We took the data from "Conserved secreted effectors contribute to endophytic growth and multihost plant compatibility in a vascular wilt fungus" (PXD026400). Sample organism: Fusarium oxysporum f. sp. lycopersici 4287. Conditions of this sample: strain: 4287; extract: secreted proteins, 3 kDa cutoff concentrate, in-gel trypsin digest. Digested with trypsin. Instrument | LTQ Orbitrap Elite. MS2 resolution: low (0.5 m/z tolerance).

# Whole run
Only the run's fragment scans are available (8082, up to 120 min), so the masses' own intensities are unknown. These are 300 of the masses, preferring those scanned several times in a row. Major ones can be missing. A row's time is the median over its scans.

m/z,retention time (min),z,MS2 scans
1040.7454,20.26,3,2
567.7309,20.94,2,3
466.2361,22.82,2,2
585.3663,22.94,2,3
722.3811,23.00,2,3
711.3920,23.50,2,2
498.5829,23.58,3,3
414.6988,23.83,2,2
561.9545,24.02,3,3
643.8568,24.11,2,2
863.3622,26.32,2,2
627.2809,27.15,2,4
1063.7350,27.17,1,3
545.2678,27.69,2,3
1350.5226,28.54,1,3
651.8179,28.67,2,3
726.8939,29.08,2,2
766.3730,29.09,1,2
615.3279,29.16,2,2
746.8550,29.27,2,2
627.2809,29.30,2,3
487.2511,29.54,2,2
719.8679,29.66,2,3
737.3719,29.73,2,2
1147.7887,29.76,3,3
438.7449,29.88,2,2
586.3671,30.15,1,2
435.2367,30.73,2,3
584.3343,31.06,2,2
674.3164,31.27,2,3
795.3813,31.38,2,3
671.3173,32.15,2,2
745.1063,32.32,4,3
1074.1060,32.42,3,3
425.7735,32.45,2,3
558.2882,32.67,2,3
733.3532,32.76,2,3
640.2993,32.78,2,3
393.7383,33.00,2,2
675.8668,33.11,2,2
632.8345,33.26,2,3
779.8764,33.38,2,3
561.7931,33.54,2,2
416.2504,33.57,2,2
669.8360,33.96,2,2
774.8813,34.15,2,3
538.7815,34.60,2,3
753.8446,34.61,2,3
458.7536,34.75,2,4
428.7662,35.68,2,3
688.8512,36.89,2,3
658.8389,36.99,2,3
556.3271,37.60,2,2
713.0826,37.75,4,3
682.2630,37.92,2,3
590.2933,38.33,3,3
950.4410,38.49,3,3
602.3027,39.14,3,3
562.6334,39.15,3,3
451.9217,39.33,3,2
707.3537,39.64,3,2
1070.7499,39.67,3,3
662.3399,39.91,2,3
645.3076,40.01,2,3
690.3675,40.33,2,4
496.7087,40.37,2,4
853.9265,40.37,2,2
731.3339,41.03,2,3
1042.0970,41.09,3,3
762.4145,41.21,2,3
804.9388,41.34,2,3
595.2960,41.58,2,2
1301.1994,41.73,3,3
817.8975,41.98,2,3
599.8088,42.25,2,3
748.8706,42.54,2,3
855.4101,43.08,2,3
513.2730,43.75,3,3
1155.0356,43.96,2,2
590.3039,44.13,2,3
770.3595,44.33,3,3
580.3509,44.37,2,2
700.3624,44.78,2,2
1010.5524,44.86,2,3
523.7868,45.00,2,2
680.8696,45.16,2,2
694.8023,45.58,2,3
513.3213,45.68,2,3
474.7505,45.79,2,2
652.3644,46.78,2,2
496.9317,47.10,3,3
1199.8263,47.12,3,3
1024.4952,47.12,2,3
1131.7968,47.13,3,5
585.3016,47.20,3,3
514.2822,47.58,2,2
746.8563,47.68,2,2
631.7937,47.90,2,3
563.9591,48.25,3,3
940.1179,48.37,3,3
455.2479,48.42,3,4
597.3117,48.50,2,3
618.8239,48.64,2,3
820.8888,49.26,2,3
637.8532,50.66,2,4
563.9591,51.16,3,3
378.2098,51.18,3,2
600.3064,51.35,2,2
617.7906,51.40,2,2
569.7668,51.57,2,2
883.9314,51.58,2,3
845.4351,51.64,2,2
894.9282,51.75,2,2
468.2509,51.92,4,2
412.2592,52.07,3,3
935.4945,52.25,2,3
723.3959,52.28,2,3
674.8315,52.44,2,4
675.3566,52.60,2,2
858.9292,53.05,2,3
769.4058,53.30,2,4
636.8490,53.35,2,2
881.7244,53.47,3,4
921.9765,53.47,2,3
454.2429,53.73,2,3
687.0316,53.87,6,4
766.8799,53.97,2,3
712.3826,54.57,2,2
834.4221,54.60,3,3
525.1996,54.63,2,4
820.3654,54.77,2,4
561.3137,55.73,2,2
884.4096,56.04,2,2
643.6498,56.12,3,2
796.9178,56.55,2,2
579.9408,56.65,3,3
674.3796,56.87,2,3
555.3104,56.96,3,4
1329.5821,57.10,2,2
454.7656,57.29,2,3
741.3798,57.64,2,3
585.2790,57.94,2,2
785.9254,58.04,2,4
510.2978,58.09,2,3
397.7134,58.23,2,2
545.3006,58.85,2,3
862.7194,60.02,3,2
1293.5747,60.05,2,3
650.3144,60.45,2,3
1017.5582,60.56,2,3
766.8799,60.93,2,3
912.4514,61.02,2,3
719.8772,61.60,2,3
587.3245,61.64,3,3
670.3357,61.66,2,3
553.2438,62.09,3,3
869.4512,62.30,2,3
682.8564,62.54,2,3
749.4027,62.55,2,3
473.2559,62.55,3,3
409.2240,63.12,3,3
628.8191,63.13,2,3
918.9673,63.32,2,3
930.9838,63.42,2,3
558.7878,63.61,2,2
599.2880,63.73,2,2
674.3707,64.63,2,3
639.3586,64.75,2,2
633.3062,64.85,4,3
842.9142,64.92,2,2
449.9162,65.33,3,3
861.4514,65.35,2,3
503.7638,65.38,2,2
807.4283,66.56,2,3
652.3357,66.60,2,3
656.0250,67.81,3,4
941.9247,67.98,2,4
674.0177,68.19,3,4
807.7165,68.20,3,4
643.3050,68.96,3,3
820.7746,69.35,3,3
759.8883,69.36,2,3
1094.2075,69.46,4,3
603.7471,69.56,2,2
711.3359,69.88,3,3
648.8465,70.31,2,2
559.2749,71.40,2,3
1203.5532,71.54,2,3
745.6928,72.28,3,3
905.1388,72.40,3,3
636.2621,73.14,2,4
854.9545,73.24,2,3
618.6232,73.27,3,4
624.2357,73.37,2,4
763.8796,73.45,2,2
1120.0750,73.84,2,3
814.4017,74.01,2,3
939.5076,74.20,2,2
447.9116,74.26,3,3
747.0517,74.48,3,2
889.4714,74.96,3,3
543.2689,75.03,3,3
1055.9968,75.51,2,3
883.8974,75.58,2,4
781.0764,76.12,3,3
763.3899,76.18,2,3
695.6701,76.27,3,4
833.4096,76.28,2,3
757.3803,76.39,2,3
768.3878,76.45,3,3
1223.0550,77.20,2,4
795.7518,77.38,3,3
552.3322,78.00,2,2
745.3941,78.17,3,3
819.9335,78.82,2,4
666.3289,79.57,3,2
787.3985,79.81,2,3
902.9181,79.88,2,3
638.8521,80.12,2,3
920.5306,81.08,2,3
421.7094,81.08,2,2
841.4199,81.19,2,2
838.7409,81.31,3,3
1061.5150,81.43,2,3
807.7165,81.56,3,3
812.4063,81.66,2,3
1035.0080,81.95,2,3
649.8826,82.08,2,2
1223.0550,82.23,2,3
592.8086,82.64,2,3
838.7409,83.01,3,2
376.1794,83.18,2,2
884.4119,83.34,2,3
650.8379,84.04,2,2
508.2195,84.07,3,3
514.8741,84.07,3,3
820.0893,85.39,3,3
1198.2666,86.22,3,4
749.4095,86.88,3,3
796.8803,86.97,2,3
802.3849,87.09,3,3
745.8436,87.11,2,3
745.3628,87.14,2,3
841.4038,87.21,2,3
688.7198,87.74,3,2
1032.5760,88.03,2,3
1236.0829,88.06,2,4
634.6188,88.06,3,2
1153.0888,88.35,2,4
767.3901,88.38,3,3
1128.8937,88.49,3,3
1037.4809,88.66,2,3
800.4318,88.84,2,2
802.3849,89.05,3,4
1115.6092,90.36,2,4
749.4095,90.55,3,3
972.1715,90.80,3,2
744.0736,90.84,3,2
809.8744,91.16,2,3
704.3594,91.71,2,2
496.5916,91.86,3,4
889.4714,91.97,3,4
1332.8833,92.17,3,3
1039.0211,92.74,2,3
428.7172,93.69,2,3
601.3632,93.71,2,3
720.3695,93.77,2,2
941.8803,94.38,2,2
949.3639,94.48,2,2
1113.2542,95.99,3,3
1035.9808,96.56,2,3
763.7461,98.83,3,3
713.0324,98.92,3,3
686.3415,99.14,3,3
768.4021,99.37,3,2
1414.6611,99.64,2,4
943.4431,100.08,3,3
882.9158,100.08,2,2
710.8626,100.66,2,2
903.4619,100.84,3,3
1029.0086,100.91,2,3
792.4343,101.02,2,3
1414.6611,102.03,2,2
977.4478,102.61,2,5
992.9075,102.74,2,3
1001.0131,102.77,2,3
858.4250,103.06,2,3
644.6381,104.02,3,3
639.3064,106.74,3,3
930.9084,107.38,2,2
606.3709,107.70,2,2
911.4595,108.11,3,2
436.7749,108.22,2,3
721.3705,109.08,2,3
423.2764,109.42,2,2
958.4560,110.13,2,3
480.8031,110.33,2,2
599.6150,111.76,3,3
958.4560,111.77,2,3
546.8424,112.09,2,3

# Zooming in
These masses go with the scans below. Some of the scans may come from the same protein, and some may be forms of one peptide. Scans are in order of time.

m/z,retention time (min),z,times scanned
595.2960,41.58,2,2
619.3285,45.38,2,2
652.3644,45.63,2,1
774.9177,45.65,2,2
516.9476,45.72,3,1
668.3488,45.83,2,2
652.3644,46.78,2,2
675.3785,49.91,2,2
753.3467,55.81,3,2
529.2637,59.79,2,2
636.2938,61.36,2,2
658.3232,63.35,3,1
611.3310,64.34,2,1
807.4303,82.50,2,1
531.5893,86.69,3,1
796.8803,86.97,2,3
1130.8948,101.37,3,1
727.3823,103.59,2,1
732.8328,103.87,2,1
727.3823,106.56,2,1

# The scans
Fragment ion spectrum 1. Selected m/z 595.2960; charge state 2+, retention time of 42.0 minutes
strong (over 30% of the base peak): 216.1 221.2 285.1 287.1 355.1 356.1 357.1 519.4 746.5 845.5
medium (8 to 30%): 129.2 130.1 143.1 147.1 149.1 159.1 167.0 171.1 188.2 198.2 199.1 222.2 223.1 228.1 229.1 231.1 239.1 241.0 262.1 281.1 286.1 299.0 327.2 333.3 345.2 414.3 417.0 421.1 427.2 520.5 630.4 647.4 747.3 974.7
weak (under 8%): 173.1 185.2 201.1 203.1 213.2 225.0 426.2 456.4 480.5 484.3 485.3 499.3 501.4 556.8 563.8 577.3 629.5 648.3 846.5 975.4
Fragment assignments:
129.2,y1-H2O
147.1,y1
159.1,imm. W
188.2,a2
198.2,b2-H2O
199.1,b2-NH3
216.1,b2
262.1,y2
327.2,b3-H2O
333.3,y3
345.2,b3
426.2,b4-H2O
427.2,b4-NH3
501.4,y4-H2O
519.4,y4
520.5,y4 isotope
630.4,y5-NH3
647.4,y5
648.3,y5 isotope
746.5,y6
747.3,y6 isotope
845.5,y7
846.5,y7 isotope
974.7,y8
Best candidate: NTEVVQWADK (confidence 99%)
Protein: FAD-binding PCMH-type domain-containing protein (FOXG_04049, A0A0J9UMM2)

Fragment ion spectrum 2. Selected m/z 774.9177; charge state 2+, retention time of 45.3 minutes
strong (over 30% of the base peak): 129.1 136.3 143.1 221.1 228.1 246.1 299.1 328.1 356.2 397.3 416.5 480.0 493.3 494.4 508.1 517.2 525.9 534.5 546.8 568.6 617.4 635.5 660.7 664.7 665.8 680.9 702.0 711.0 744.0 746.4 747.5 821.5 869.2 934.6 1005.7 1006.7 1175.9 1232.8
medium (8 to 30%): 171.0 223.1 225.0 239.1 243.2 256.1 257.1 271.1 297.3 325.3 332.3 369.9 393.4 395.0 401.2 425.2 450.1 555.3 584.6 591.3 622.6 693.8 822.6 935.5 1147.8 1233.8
Fragment assignments:
129.1,y1-H2O
228.1,b3-H2O
243.2,y2-NH3
246.1,b3
299.1,b4-H2O
356.2,b5-H2O
397.3,y3
534.5,y4
635.5,y5
680.9,y13++
702.0,b14++
821.5,y6
822.6,y6 isotope
934.6,y7
935.5,y7 isotope
1005.7,y8
1006.7,y8 isotope
1175.9,y10
1232.8,y11
1233.8,y11 isotope
Best candidate: STGAGGLAIWTHHLK (confidence 99%)
Protein: FAD-binding PCMH-type domain-containing protein (FOXG_04049, A0A0J9UMM2)

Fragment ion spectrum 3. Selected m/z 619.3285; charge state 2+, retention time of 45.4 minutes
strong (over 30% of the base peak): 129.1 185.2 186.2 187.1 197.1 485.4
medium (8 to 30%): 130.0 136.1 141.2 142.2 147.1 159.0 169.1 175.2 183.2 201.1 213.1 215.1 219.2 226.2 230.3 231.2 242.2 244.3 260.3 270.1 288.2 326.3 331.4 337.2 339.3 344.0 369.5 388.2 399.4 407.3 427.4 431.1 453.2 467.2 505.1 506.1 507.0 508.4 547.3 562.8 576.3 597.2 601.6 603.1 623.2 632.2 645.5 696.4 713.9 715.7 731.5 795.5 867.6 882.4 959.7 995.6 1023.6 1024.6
Fragment assignments:
129.1,y1-H2O
136.1,imm. Y
147.1,y1
197.1,b2-H2O
215.1,b2
242.2,y2-H2O
260.3,y2
326.3,b3-H2O
388.2,y3
485.4,y4
632.2,y5
795.5,y6
1023.6,y8
Best candidate: ITEVYM(+15.99)PQLK (confidence 99%)
Protein: FAD-binding PCMH-type domain-containing protein (FOXG_04049, A0A0J9UMM2)

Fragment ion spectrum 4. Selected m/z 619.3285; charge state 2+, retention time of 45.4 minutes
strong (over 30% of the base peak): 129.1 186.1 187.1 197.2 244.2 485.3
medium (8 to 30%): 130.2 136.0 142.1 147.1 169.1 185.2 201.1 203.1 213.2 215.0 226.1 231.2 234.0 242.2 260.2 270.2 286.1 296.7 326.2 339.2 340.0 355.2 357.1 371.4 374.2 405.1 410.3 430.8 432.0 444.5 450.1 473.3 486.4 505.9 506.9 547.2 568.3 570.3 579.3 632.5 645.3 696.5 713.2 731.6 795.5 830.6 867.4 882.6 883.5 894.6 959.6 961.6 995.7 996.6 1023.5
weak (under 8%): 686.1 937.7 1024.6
The same precursor as scan 3 and at about the same time. Shared peaks include that scan's b2, y1, y2, y4, y5, y6 and y8.
Fragment assignments:
129.1,y1-H2O
136.0,imm. Y
147.1,y1
187.1,a2
197.2,b2-H2O
215.0,b2
242.2,y2-H2O
260.2,y2
326.2,b3-H2O
485.3,y4
486.4,y4 isotope
632.5,y5
795.5,y6
894.6,y7
1023.5,y8
1024.6,y8 isotope
Best candidate: ITEVYM(+15.99)PQLK (confidence 99%)
Protein: FAD-binding PCMH-type domain-containing protein (FOXG_04049, A0A0J9UMM2)

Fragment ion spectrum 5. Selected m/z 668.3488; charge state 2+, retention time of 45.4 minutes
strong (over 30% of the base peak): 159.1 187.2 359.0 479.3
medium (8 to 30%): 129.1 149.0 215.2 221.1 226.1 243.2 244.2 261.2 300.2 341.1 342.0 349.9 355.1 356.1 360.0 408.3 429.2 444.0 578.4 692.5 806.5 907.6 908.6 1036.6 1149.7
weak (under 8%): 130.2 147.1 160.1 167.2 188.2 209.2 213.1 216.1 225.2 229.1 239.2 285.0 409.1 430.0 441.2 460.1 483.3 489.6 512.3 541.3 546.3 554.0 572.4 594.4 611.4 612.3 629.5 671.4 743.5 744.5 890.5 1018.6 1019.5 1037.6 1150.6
Fragment assignments:
129.1,y1-H2O
147.1,y1
159.1,a2
187.2,b2
243.2,y2-H2O
261.2,y2
300.2,b3
408.3,y3
409.1,y3 isotope
429.2,b4
479.3,y4
512.3,b5-H2O
578.4,y5
692.5,y6
806.5,y7
890.5,y8-NH3
907.6,y8
908.6,y8 isotope
1018.6,y9-H2O
1036.6,y9
1037.6,y9 isotope
1149.7,y10
1150.6,y10 isotope
Best candidate: SVLETNNVAFNK (confidence 99%)
Protein: FAD-binding PCMH-type domain-containing protein (FOXG_04049, A0A0J9UMM2)

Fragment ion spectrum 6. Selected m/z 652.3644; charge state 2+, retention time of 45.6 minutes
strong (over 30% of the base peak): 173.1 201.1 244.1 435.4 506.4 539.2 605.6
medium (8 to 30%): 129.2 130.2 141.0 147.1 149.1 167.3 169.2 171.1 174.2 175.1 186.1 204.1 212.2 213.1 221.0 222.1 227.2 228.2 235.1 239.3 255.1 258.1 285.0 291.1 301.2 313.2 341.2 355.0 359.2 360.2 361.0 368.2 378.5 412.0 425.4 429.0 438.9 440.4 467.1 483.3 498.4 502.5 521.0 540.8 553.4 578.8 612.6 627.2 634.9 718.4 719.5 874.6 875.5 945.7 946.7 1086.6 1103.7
Fragment assignments:
129.2,y1-H2O
147.1,y1
173.1,a2
201.1,b2
204.1,y2
291.1,y3
341.2,b4-H2O
359.2,b4
378.5,y4
435.4,y5
506.4,y6
605.6,y7
718.4,y8
719.5,y8 isotope
874.6,y10
875.5,y10 isotope
945.7,y11
946.7,y11 isotope
1103.7,y13
Best candidate: SLGTAGVLVAGSSGK (confidence 99%)
Protein: FAD-binding PCMH-type domain-containing protein (FOXG_04049, A0A0J9UMM2)

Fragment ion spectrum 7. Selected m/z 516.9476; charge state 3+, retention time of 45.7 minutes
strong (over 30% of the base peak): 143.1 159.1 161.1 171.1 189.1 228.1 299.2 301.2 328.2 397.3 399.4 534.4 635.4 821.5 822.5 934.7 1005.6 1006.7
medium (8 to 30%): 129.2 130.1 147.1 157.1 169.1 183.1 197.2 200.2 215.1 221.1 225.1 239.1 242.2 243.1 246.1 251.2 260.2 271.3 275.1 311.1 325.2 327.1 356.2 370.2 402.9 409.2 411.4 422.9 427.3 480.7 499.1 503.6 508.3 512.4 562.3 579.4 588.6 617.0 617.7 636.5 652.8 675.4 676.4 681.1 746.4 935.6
The same neutral mass as scan 2, at another charge and at about the same time. Recurring here: scan 2's b3, y3, y4, y5, y6, y7, y8 and y13++.
Fragment assignments:
129.2,y1-H2O
147.1,y1
159.1,imm. W
161.1,a2
189.1,b2
228.1,b3-H2O
246.1,b3
260.2,y2
299.2,b4-H2O or b8-H2O++
397.3,y3
411.4,y6++
503.6,y8++
508.3,b11++
534.4,y4
588.6,y10++
617.0,y11++
635.4,y5
636.5,y5 isotope
681.1,y13++
821.5,y6
822.5,y6 isotope
934.7,y7
935.6,y7 isotope
1005.6,y8
1006.7,y8 isotope
Best candidate: STGAGGLAIWTHHLK (confidence 99%)
Protein: FAD-binding PCMH-type domain-containing protein (FOXG_04049, A0A0J9UMM2)

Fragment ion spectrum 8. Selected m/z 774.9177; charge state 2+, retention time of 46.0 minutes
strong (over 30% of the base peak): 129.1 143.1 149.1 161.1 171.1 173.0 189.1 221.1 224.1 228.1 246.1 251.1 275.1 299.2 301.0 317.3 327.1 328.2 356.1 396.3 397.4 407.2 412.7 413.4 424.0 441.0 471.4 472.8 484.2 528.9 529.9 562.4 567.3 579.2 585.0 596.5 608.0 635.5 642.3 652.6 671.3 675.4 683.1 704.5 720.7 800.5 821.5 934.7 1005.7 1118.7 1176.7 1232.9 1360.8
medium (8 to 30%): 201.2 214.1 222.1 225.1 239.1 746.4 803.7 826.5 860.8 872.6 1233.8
Same precursor as scan 2. Recurring here: scan 2's b3, y3, y5, y6, y7, y8 and y11.
Fragment assignments:
189.1,b2
246.1,b3
299.2,b4-H2O
317.3,b4
397.4,y3
635.5,y5
652.6,y12++
821.5,y6
934.7,y7
1005.7,y8
1118.7,y9
1232.9,y11
1233.8,y11 isotope
1360.8,y13
Best candidate: STGAGGLAIWTHHLK (confidence 99%)
Protein: FAD-binding PCMH-type domain-containing protein (FOXG_04049, A0A0J9UMM2)

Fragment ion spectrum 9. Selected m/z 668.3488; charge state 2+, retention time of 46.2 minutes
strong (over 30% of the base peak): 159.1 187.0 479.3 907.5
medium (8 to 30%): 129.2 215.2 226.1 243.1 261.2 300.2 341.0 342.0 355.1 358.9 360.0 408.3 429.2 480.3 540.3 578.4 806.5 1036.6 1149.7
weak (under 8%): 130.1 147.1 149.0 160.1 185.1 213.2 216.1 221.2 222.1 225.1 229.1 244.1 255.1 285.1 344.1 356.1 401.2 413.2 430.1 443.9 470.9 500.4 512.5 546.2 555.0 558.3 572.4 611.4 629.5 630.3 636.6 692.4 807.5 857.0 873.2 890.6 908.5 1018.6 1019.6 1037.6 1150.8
The same precursor as scan 5. The peaks in common include scan 5's y3, y4, y5, y6, y7, y8, y9 and y10.
Fragment assignments:
129.2,y1-H2O
147.1,y1
159.1,a2
187.0,b2
243.1,y2-H2O
261.2,y2
300.2,b3
408.3,y3
429.2,b4
479.3,y4
480.3,y4 isotope
512.5,b5-H2O
578.4,y5
692.4,y6
806.5,y7
807.5,y7 isotope
890.6,y8-NH3
907.5,y8
908.5,y8 isotope
1018.6,y9-H2O
1019.6,y9-H2O isotope
1036.6,y9
1037.6,y9 isotope
1149.7,y10
1150.8,y10 isotope
Best candidate: SVLETNNVAFNK (confidence 99%)
Protein: FAD-binding PCMH-type domain-containing protein (FOXG_04049, A0A0J9UMM2)

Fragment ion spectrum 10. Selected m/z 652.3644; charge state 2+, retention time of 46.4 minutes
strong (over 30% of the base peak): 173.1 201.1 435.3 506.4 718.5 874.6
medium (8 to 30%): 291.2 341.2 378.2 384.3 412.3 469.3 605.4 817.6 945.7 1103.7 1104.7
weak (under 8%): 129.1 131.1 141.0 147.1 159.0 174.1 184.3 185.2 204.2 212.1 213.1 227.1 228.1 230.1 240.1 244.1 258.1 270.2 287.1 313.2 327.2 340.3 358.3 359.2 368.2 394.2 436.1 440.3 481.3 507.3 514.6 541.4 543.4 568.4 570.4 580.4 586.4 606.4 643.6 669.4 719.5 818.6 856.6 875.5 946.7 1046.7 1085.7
The same precursor as scan 6. Recurring here: that scan's y4, y5, y6, y7, y8, y10, y11 and y13.
Fragment assignments:
129.1,y1-H2O
147.1,y1
173.1,a2
201.1,b2
204.2,y2
230.1,a3
240.1,b3-H2O
258.1,b3
291.2,y3
341.2,b4-H2O
359.2,b4
378.2,y4
412.3,b5-H2O
435.3,y5
436.1,y5 isotope
469.3,b6-H2O
506.4,y6
507.3,y6 isotope
568.4,b7-H2O
586.4,b7
605.4,y7
606.4,y7 isotope
718.5,y8
719.5,y8 isotope
817.6,y9
818.6,y9 isotope
856.6,y10-H2O
874.6,y10
875.5,y10 isotope
945.7,y11
946.7,y11 isotope
1046.7,y12
1085.7,y13-H2O
1103.7,y13
1104.7,y13 isotope
Best candidate: SLGTAGVLVAGSSGK (confidence 99%)
Protein: FAD-binding PCMH-type domain-containing protein (FOXG_04049, A0A0J9UMM2)

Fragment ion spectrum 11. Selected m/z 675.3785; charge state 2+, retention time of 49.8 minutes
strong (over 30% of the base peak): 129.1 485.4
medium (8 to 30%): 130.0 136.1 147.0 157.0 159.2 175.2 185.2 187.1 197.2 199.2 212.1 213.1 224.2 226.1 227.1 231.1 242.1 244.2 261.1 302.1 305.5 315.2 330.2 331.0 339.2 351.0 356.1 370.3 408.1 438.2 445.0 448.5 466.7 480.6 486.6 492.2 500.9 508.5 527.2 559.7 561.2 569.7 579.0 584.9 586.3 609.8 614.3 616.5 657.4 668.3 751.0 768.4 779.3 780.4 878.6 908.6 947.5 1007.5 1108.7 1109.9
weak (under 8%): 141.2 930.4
Fragment assignments:
129.1,y1-H2O
136.1,imm. Y
147.0,y1
224.2,b2-H2O
242.1,b2
315.2,a3
370.3,y3-H2O
485.4,y4
616.5,y5
779.3,y6
780.4,y6 isotope
878.6,y7
1007.5,y8
1108.7,y9
1109.9,y9 isotope
Best candidate: KITEVYMPQLK (confidence 99%)
Protein: FAD-binding PCMH-type domain-containing protein (FOXG_04049, A0A0J9UMM2)

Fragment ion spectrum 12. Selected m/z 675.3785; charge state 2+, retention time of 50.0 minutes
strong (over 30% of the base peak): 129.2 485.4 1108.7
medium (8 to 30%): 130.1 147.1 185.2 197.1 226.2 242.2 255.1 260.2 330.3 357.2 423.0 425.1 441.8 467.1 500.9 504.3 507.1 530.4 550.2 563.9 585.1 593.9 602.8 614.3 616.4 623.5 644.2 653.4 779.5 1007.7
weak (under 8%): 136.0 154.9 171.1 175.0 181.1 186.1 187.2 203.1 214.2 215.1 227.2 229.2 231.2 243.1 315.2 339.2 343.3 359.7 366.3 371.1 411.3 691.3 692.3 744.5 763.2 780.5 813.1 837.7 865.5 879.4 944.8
Same precursor as scan 11 and at about the same time. The peaks in common include scan 11's b2, y1, y4, y5, y6, y8 and y9.
Fragment assignments:
129.2,y1-H2O
147.1,y1
214.2,a2
242.2,b2
260.2,y2
315.2,a3
343.3,b3
485.4,y4
504.3,y8++
616.4,y5
779.5,y6
780.5,y6 isotope
865.5,b7
1007.7,y8
1108.7,y9
Best candidate: KITEVYMPQLK (confidence 99%)
Protein: FAD-binding PCMH-type domain-containing protein (FOXG_04049, A0A0J9UMM2)

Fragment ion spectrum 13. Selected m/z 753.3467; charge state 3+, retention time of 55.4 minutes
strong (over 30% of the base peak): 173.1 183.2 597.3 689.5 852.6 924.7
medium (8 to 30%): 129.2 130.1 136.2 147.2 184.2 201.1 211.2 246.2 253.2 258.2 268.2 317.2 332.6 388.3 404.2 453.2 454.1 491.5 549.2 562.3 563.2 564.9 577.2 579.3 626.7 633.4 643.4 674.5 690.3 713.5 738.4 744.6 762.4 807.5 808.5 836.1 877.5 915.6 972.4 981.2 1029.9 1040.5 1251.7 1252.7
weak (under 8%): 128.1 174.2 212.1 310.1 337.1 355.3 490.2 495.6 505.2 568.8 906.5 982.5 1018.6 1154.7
Fragment assignments:
129.2,y1-H2O
136.2,imm. Y
147.2,y1
173.1,a2
183.2,b2-H2O
201.1,b2
246.2,y2
317.2,y3
388.3,y4
491.5,y5
562.3,y6
626.7,y12++
633.4,y7
762.4,y8
852.6,y16++
877.5,y9
915.6,y18-H2O++
924.7,y18++
981.2,y19++
1029.9,y20++
1040.5,y10
1154.7,y11
1251.7,y12
1252.7,y12 isotope
Best candidate: TVPLGSPCHDPNYDEAACAAVK (confidence 99%)
Protein: FAD-binding PCMH-type domain-containing protein (FOXG_04049, A0A0J9UMM2)

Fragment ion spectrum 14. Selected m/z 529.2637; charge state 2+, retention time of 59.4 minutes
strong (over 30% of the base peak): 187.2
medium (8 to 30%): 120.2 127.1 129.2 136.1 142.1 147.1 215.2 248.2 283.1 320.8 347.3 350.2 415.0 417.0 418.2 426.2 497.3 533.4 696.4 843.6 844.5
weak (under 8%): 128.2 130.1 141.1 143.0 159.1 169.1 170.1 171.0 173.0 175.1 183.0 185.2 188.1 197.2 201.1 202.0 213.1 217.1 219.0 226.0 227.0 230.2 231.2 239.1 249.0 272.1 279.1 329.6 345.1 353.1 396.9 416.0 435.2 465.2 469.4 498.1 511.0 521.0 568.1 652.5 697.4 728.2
Fragment assignments:
120.2,imm. F
129.2,y1-H2O
136.1,imm. Y
147.1,y1
187.2,a2
197.2,b2-H2O
215.2,b2
230.2,y2-H2O
248.2,y2
347.3,y3
418.2,y4
497.3,a4
533.4,y5
696.4,y6
697.4,y6 isotope
843.6,y7
844.5,y7 isotope
Best candidate: DVFYDAVTK (confidence 99%)
Protein: FAD-binding PCMH-type domain-containing protein (FOXG_04049, A0A0J9UMM2)

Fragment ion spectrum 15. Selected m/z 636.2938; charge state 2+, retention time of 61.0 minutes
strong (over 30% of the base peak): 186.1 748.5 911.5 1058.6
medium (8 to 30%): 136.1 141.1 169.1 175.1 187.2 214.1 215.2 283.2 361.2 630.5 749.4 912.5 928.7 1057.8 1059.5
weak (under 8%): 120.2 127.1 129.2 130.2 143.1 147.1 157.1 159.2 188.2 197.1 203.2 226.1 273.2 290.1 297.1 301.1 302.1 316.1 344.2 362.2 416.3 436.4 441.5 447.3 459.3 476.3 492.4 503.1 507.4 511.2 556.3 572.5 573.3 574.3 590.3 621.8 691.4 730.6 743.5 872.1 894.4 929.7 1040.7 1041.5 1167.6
Fragment assignments:
120.2,imm. F
136.1,imm. Y
157.1,y1-H2O
159.2,imm. W
175.1,y1
186.1,a2
197.1,b2-NH3
214.1,b2
273.2,y2-NH3
290.1,y2
344.2,b3-NH3
361.2,b3
362.2,b3 isotope
459.3,y3-NH3
476.3,y3
507.4,b4-NH3
573.3,y4-NH3
590.3,y4
691.4,y5
748.5,y6
749.4,y6 isotope
894.4,y7-NH3
911.5,y7
912.5,y7 isotope
1058.6,y8
1059.5,y8 isotope
Best candidate: NVFYGTNWDR (confidence 99%)
Protein: FAD-binding PCMH-type domain-containing protein (FOXG_04049, A0A0J9UMM2)

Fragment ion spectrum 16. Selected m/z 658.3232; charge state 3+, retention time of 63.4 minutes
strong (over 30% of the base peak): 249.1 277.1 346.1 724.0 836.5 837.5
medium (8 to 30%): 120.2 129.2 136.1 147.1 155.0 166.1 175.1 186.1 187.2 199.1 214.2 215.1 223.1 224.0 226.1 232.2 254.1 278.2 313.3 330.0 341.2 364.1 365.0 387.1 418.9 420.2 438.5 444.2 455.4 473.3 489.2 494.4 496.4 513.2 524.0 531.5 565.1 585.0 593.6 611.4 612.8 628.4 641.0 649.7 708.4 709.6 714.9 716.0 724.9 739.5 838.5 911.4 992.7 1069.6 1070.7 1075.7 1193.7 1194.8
Fragment assignments:
129.2,y1-H2O
136.1,imm. Y
147.1,y1
249.1,a2
277.1,b2
346.1,b3-H2O
364.1,b3
418.9,y6++
489.2,y3
724.0,y13++
739.5,y5
836.5,y6
837.5,y6 isotope
1193.7,y10
1194.8,y10 isotope
Best candidate: FESYPGVSNGVPSYWRK (confidence 99%)
Protein: FAD-binding PCMH-type domain-containing protein (FOXG_04049, A0A0J9UMM2)

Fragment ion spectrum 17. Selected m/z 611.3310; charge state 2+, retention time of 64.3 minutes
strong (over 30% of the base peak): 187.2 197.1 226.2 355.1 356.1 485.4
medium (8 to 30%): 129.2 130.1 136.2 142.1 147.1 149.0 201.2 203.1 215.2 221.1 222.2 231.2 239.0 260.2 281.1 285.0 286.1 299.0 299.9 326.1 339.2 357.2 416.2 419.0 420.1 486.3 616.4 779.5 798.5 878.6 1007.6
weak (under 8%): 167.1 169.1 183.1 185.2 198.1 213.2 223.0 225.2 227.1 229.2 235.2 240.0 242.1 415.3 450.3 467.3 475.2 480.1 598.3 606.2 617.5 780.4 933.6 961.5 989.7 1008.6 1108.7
Relative to scan 3, the neutral mass is about 15.99 Da lighter. Recurring here: that scan's b2, y1, y2 and y4. Moved by the same mass: scan 3's y5 to 616.4, y6 to 779.5, y8 to 1007.6.
Fragment assignments:
129.2,y1-H2O
130.1,y1-NH3
136.2,imm. Y
147.1,y1
187.2,a2
197.1,b2-H2O
215.2,b2
242.1,y2-H2O
260.2,y2
326.1,b3-H2O
415.3,a4
467.3,y4-H2O
485.4,y4
486.3,y4 isotope
606.2,b5
616.4,y5
617.5,y5 isotope
779.5,y6
780.4,y6 isotope
878.6,y7
989.7,y8-H2O
1007.6,y8
1008.6,y8 isotope
1108.7,y9
Best candidate: ITEVYMPQLK (confidence 99%)
Protein: FAD-binding PCMH-type domain-containing protein (FOXG_04049, A0A0J9UMM2)

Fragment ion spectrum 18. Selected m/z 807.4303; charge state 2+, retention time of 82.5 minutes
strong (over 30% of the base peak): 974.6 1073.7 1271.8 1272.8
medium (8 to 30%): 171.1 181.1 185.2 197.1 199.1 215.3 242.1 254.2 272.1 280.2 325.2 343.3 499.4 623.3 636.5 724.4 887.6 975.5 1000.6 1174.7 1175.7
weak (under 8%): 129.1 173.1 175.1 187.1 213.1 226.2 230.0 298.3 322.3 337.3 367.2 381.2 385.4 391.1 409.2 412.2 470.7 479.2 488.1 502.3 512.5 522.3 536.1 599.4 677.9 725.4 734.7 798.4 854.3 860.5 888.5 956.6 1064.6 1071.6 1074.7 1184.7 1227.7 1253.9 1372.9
Fragment assignments:
129.1,b2
175.1,y1
242.1,b3
322.3,y2
325.2,b4-H2O
343.3,b4
409.2,y3
522.3,y4
636.5,y11++
677.9,y12-H2O++
724.4,y6
725.4,y6 isotope
887.6,y7
888.5,y7 isotope
956.6,y8-H2O
974.6,y8
975.5,y8 isotope
1064.6,a11
1073.7,y9
1174.7,y10
1175.7,y10 isotope
1271.8,y11
1272.8,y11 isotope
1372.9,y12
Best candidate: AGLTPTVSYTTLSFR (confidence 99%)
Protein: FAD-binding PCMH-type domain-containing protein (FOXG_04049, A0A0J9UMM2)

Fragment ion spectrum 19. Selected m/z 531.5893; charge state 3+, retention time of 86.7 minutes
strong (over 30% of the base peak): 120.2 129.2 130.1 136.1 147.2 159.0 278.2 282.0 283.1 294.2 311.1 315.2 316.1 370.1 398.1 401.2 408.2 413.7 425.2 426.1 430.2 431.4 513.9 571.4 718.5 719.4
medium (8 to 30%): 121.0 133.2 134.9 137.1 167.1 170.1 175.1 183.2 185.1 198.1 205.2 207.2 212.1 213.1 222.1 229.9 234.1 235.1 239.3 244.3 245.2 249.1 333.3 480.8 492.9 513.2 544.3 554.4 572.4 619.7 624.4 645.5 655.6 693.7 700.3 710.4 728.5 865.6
Fragment assignments:
120.2,imm. F
129.2,y1-H2O
136.1,imm. Y
147.2,y1
159.0,imm. W
294.2,y2
315.2,b2
408.2,y3
430.2,b3
571.4,y4
572.4,y4 isotope
718.5,y5
865.6,y6
Best candidate: KWDPNSFFYNFK (confidence 99%)
Protein: FAD-binding PCMH-type domain-containing protein (FOXG_04049, A0A0J9UMM2)

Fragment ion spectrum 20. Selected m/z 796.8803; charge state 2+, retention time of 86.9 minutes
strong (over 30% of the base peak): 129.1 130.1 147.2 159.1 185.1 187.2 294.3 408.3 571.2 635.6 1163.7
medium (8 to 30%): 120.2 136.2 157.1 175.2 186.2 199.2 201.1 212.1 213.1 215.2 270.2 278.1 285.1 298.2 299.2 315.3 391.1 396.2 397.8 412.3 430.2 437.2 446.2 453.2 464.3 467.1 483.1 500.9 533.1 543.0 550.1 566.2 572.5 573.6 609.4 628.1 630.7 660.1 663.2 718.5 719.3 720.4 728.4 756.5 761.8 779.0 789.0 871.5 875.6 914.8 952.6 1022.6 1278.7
The same neutral mass as scan 19, in a different charge state and at about the same time. Recurring here: that scan's b2, b3, y1, y2, y3, y4 and y5.
Fragment assignments:
120.2,imm. F
129.1,y1-H2O
136.2,imm. Y
147.2,y1
159.1,imm. W
294.3,y2
298.2,b2-NH3
315.3,b2
408.3,y3
412.3,b3-H2O
430.2,b3
571.2,y4
718.5,y5
728.4,b6
875.6,b7
952.6,y7
1022.6,b8
1163.7,y9
1278.7,y10
Best candidate: KWDPNSFFYNFK (confidence 99%)
Protein: FAD-binding PCMH-type domain-containing protein (FOXG_04049, A0A0J9UMM2)

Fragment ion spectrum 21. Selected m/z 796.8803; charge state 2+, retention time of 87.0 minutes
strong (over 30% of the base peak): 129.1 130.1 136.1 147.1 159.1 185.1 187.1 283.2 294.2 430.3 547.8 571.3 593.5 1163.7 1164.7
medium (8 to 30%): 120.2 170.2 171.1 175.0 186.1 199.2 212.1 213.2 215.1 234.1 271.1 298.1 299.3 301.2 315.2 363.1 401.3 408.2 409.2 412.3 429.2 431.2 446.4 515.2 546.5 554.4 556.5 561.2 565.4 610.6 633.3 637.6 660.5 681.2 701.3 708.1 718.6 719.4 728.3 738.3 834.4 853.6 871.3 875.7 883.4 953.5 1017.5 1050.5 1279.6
Same precursor as scan 20 and at about the same time. Shared peaks include scan 20's b2, b3, b6, y1, y2, y3, y4 and y9.
Fragment assignments:
120.2,imm. F
129.1,y1-H2O
136.1,imm. Y
147.1,y1
159.1,imm. W
294.2,y2
298.1,b2-NH3
315.2,b2
408.2,y3
412.3,b3-H2O
430.3,b3
431.2,b3 isotope
571.3,y4
593.5,b9++
728.3,b6
1163.7,y9
1164.7,y9 isotope
Best candidate: KWDPNSFFYNFK (confidence 99%)
Protein: FAD-binding PCMH-type domain-containing protein (FOXG_04049, A0A0J9UMM2)

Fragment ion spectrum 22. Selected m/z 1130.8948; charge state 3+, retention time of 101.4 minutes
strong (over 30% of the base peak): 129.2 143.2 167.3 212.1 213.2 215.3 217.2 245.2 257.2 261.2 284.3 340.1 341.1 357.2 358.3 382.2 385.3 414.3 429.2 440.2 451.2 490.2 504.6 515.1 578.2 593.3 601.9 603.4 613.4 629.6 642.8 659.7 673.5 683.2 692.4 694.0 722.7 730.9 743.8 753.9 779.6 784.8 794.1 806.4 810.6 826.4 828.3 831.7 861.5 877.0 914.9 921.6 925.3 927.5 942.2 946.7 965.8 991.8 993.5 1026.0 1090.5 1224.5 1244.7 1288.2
Fragment assignments: -
Best candidate: unknown

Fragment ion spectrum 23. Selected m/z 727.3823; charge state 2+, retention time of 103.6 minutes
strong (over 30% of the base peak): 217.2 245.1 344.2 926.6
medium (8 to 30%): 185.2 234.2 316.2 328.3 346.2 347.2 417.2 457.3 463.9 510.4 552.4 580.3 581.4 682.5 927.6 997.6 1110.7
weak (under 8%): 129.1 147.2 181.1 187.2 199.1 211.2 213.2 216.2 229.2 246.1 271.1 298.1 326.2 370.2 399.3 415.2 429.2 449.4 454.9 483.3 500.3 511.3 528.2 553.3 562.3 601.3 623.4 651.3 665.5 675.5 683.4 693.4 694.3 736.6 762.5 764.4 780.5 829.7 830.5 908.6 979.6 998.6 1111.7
Fragment assignments:
129.1,y1-H2O
147.2,y1
216.2,y2-H2O
217.2,a2
234.2,y2
245.1,b2
316.2,a3
326.2,b3-H2O
344.2,b3
429.2,a4
457.3,b4
463.9,y8++
500.3,a5
510.4,y4 or b5-H2O
528.2,b5
581.4,y5
665.5,y6-NH3
682.5,y6
683.4,y6 isotope
908.6,y8-H2O
926.6,y8
927.6,y8 isotope
979.6,y9-H2O
997.6,y9
998.6,y9 isotope
1110.7,y10
1111.7,y10 isotope
Best candidate: DEVLAPFTAYLSK (confidence 99%)
Protein: FAD-binding PCMH-type domain-containing protein (FOXG_04049, A0A0J9UMM2)

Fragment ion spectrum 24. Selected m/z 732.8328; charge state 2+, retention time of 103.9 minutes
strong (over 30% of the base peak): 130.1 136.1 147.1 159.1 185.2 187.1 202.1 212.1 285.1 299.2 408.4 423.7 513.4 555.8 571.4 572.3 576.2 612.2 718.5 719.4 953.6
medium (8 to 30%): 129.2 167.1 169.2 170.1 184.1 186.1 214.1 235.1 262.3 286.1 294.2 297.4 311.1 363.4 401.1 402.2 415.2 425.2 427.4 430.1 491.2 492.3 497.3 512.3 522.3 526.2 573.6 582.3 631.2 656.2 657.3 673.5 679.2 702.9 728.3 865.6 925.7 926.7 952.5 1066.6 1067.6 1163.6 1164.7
Compared with scan 20, this peptide measures about 128.10 Da lighter. Recurring here: scan 20's y1, y2, y3, y4, y5, y7 and y9.
Fragment assignments:
129.2,y1-H2O
136.1,imm. Y
147.1,y1
294.2,y2
408.4,y3
513.4,b4
571.4,y4
582.3,b5-H2O or y9++
718.5,y5
865.6,y6
952.5,y7
1066.6,y8
1163.6,y9
1164.7,y9 isotope
Best candidate: WDPNSFFYNFK (confidence 99%)
Protein: FAD-binding PCMH-type domain-containing protein (FOXG_04049, A0A0J9UMM2)

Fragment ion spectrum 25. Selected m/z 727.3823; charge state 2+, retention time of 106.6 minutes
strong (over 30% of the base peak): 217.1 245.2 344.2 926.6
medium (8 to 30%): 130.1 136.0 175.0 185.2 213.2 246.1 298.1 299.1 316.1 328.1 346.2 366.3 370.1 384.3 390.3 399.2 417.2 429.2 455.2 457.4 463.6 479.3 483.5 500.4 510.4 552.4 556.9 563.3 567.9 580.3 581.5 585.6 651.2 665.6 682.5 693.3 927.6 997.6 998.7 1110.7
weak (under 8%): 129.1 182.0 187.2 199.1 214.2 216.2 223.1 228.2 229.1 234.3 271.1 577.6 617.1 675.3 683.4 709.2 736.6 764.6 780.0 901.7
The same precursor as scan 23, but 3 min later. Recurring here: scan 23's b2, b3, b4, y2, y6, y8, y9 and y10.
Fragment assignments:
129.1,y1-H2O
130.1,y1-NH3
136.0,imm. Y
216.2,y2-H2O
217.1,a2
228.2,b2-NH3
234.3,y2
245.2,b2
316.1,a3
344.2,b3
457.4,b4
500.4,a5
510.4,y4 or b5-H2O
682.5,y6
926.6,y8
927.6,y8 isotope
997.6,y9
998.7,y9 isotope
1110.7,y10
Best candidate: DEVLAPFTAYLSK (confidence 99%)
Protein: FAD-binding PCMH-type domain-containing protein (FOXG_04049, A0A0J9UMM2)

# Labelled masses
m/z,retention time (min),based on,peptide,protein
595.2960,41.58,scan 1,NTEVVQWADK,FAD-binding PCMH-type domain-containing protein (A0A0J9UMM2)
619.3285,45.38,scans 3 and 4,ITEVYM(+15.99)PQLK,FAD-binding PCMH-type domain-containing protein (A0A0J9UMM2)
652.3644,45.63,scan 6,SLGTAGVLVAGSSGK,FAD-binding PCMH-type domain-containing protein (A0A0J9UMM2)
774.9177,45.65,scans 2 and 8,STGAGGLAIWTHHLK,FAD-binding PCMH-type domain-containing protein (A0A0J9UMM2)
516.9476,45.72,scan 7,STGAGGLAIWTHHLK,FAD-binding PCMH-type domain-containing protein (A0A0J9UMM2)
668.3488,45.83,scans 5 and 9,SVLETNNVAFNK,FAD-binding PCMH-type domain-containing protein (A0A0J9UMM2)
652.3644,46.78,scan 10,SLGTAGVLVAGSSGK,FAD-binding PCMH-type domain-containing protein (A0A0J9UMM2)
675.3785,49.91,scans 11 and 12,KITEVYMPQLK,FAD-binding PCMH-type domain-containing protein (A0A0J9UMM2)
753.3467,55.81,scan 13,TVPLGSPCHDPNYDEAACAAVK,FAD-binding PCMH-type domain-containing protein (A0A0J9UMM2)
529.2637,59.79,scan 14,DVFYDAVTK,FAD-binding PCMH-type domain-containing protein (A0A0J9UMM2)
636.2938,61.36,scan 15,NVFYGTNWDR,FAD-binding PCMH-type domain-containing protein (A0A0J9UMM2)
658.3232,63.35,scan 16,FESYPGVSNGVPSYWRK,FAD-binding PCMH-type domain-containing protein (A0A0J9UMM2)
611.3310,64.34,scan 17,ITEVYMPQLK,FAD-binding PCMH-type domain-containing protein (A0A0J9UMM2)
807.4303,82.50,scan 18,AGLTPTVSYTTLSFR,FAD-binding PCMH-type domain-containing protein (A0A0J9UMM2)
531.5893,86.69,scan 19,KWDPNSFFYNFK,FAD-binding PCMH-type domain-containing protein (A0A0J9UMM2)
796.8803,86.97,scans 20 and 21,KWDPNSFFYNFK,FAD-binding PCMH-type domain-containing protein (A0A0J9UMM2)
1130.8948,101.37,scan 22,unknown,-
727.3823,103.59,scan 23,DEVLAPFTAYLSK,FAD-binding PCMH-type domain-containing protein (A0A0J9UMM2)
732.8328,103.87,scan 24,WDPNSFFYNFK,FAD-binding PCMH-type domain-containing protein (A0A0J9UMM2)
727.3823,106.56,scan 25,DEVLAPFTAYLSK,FAD-binding PCMH-type domain-containing protein (A0A0J9UMM2)

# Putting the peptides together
- Scans 1, 2, 3, 4, 5, 6, 7, 8, 9, 10, 11, 12, 13, 14, 15, 16, 17, 18, 19, 20, 21, 23, 24 and 25: 14 peptides of FAD-binding PCMH-type domain-containing protein (FOXG_04049, A0A0J9UMM2). These scans cover residues 55-76, 157-181, 308-316, 357-384, 414-425, 429-460, 485-495, 517-526 and 533-544 of its 562 residues.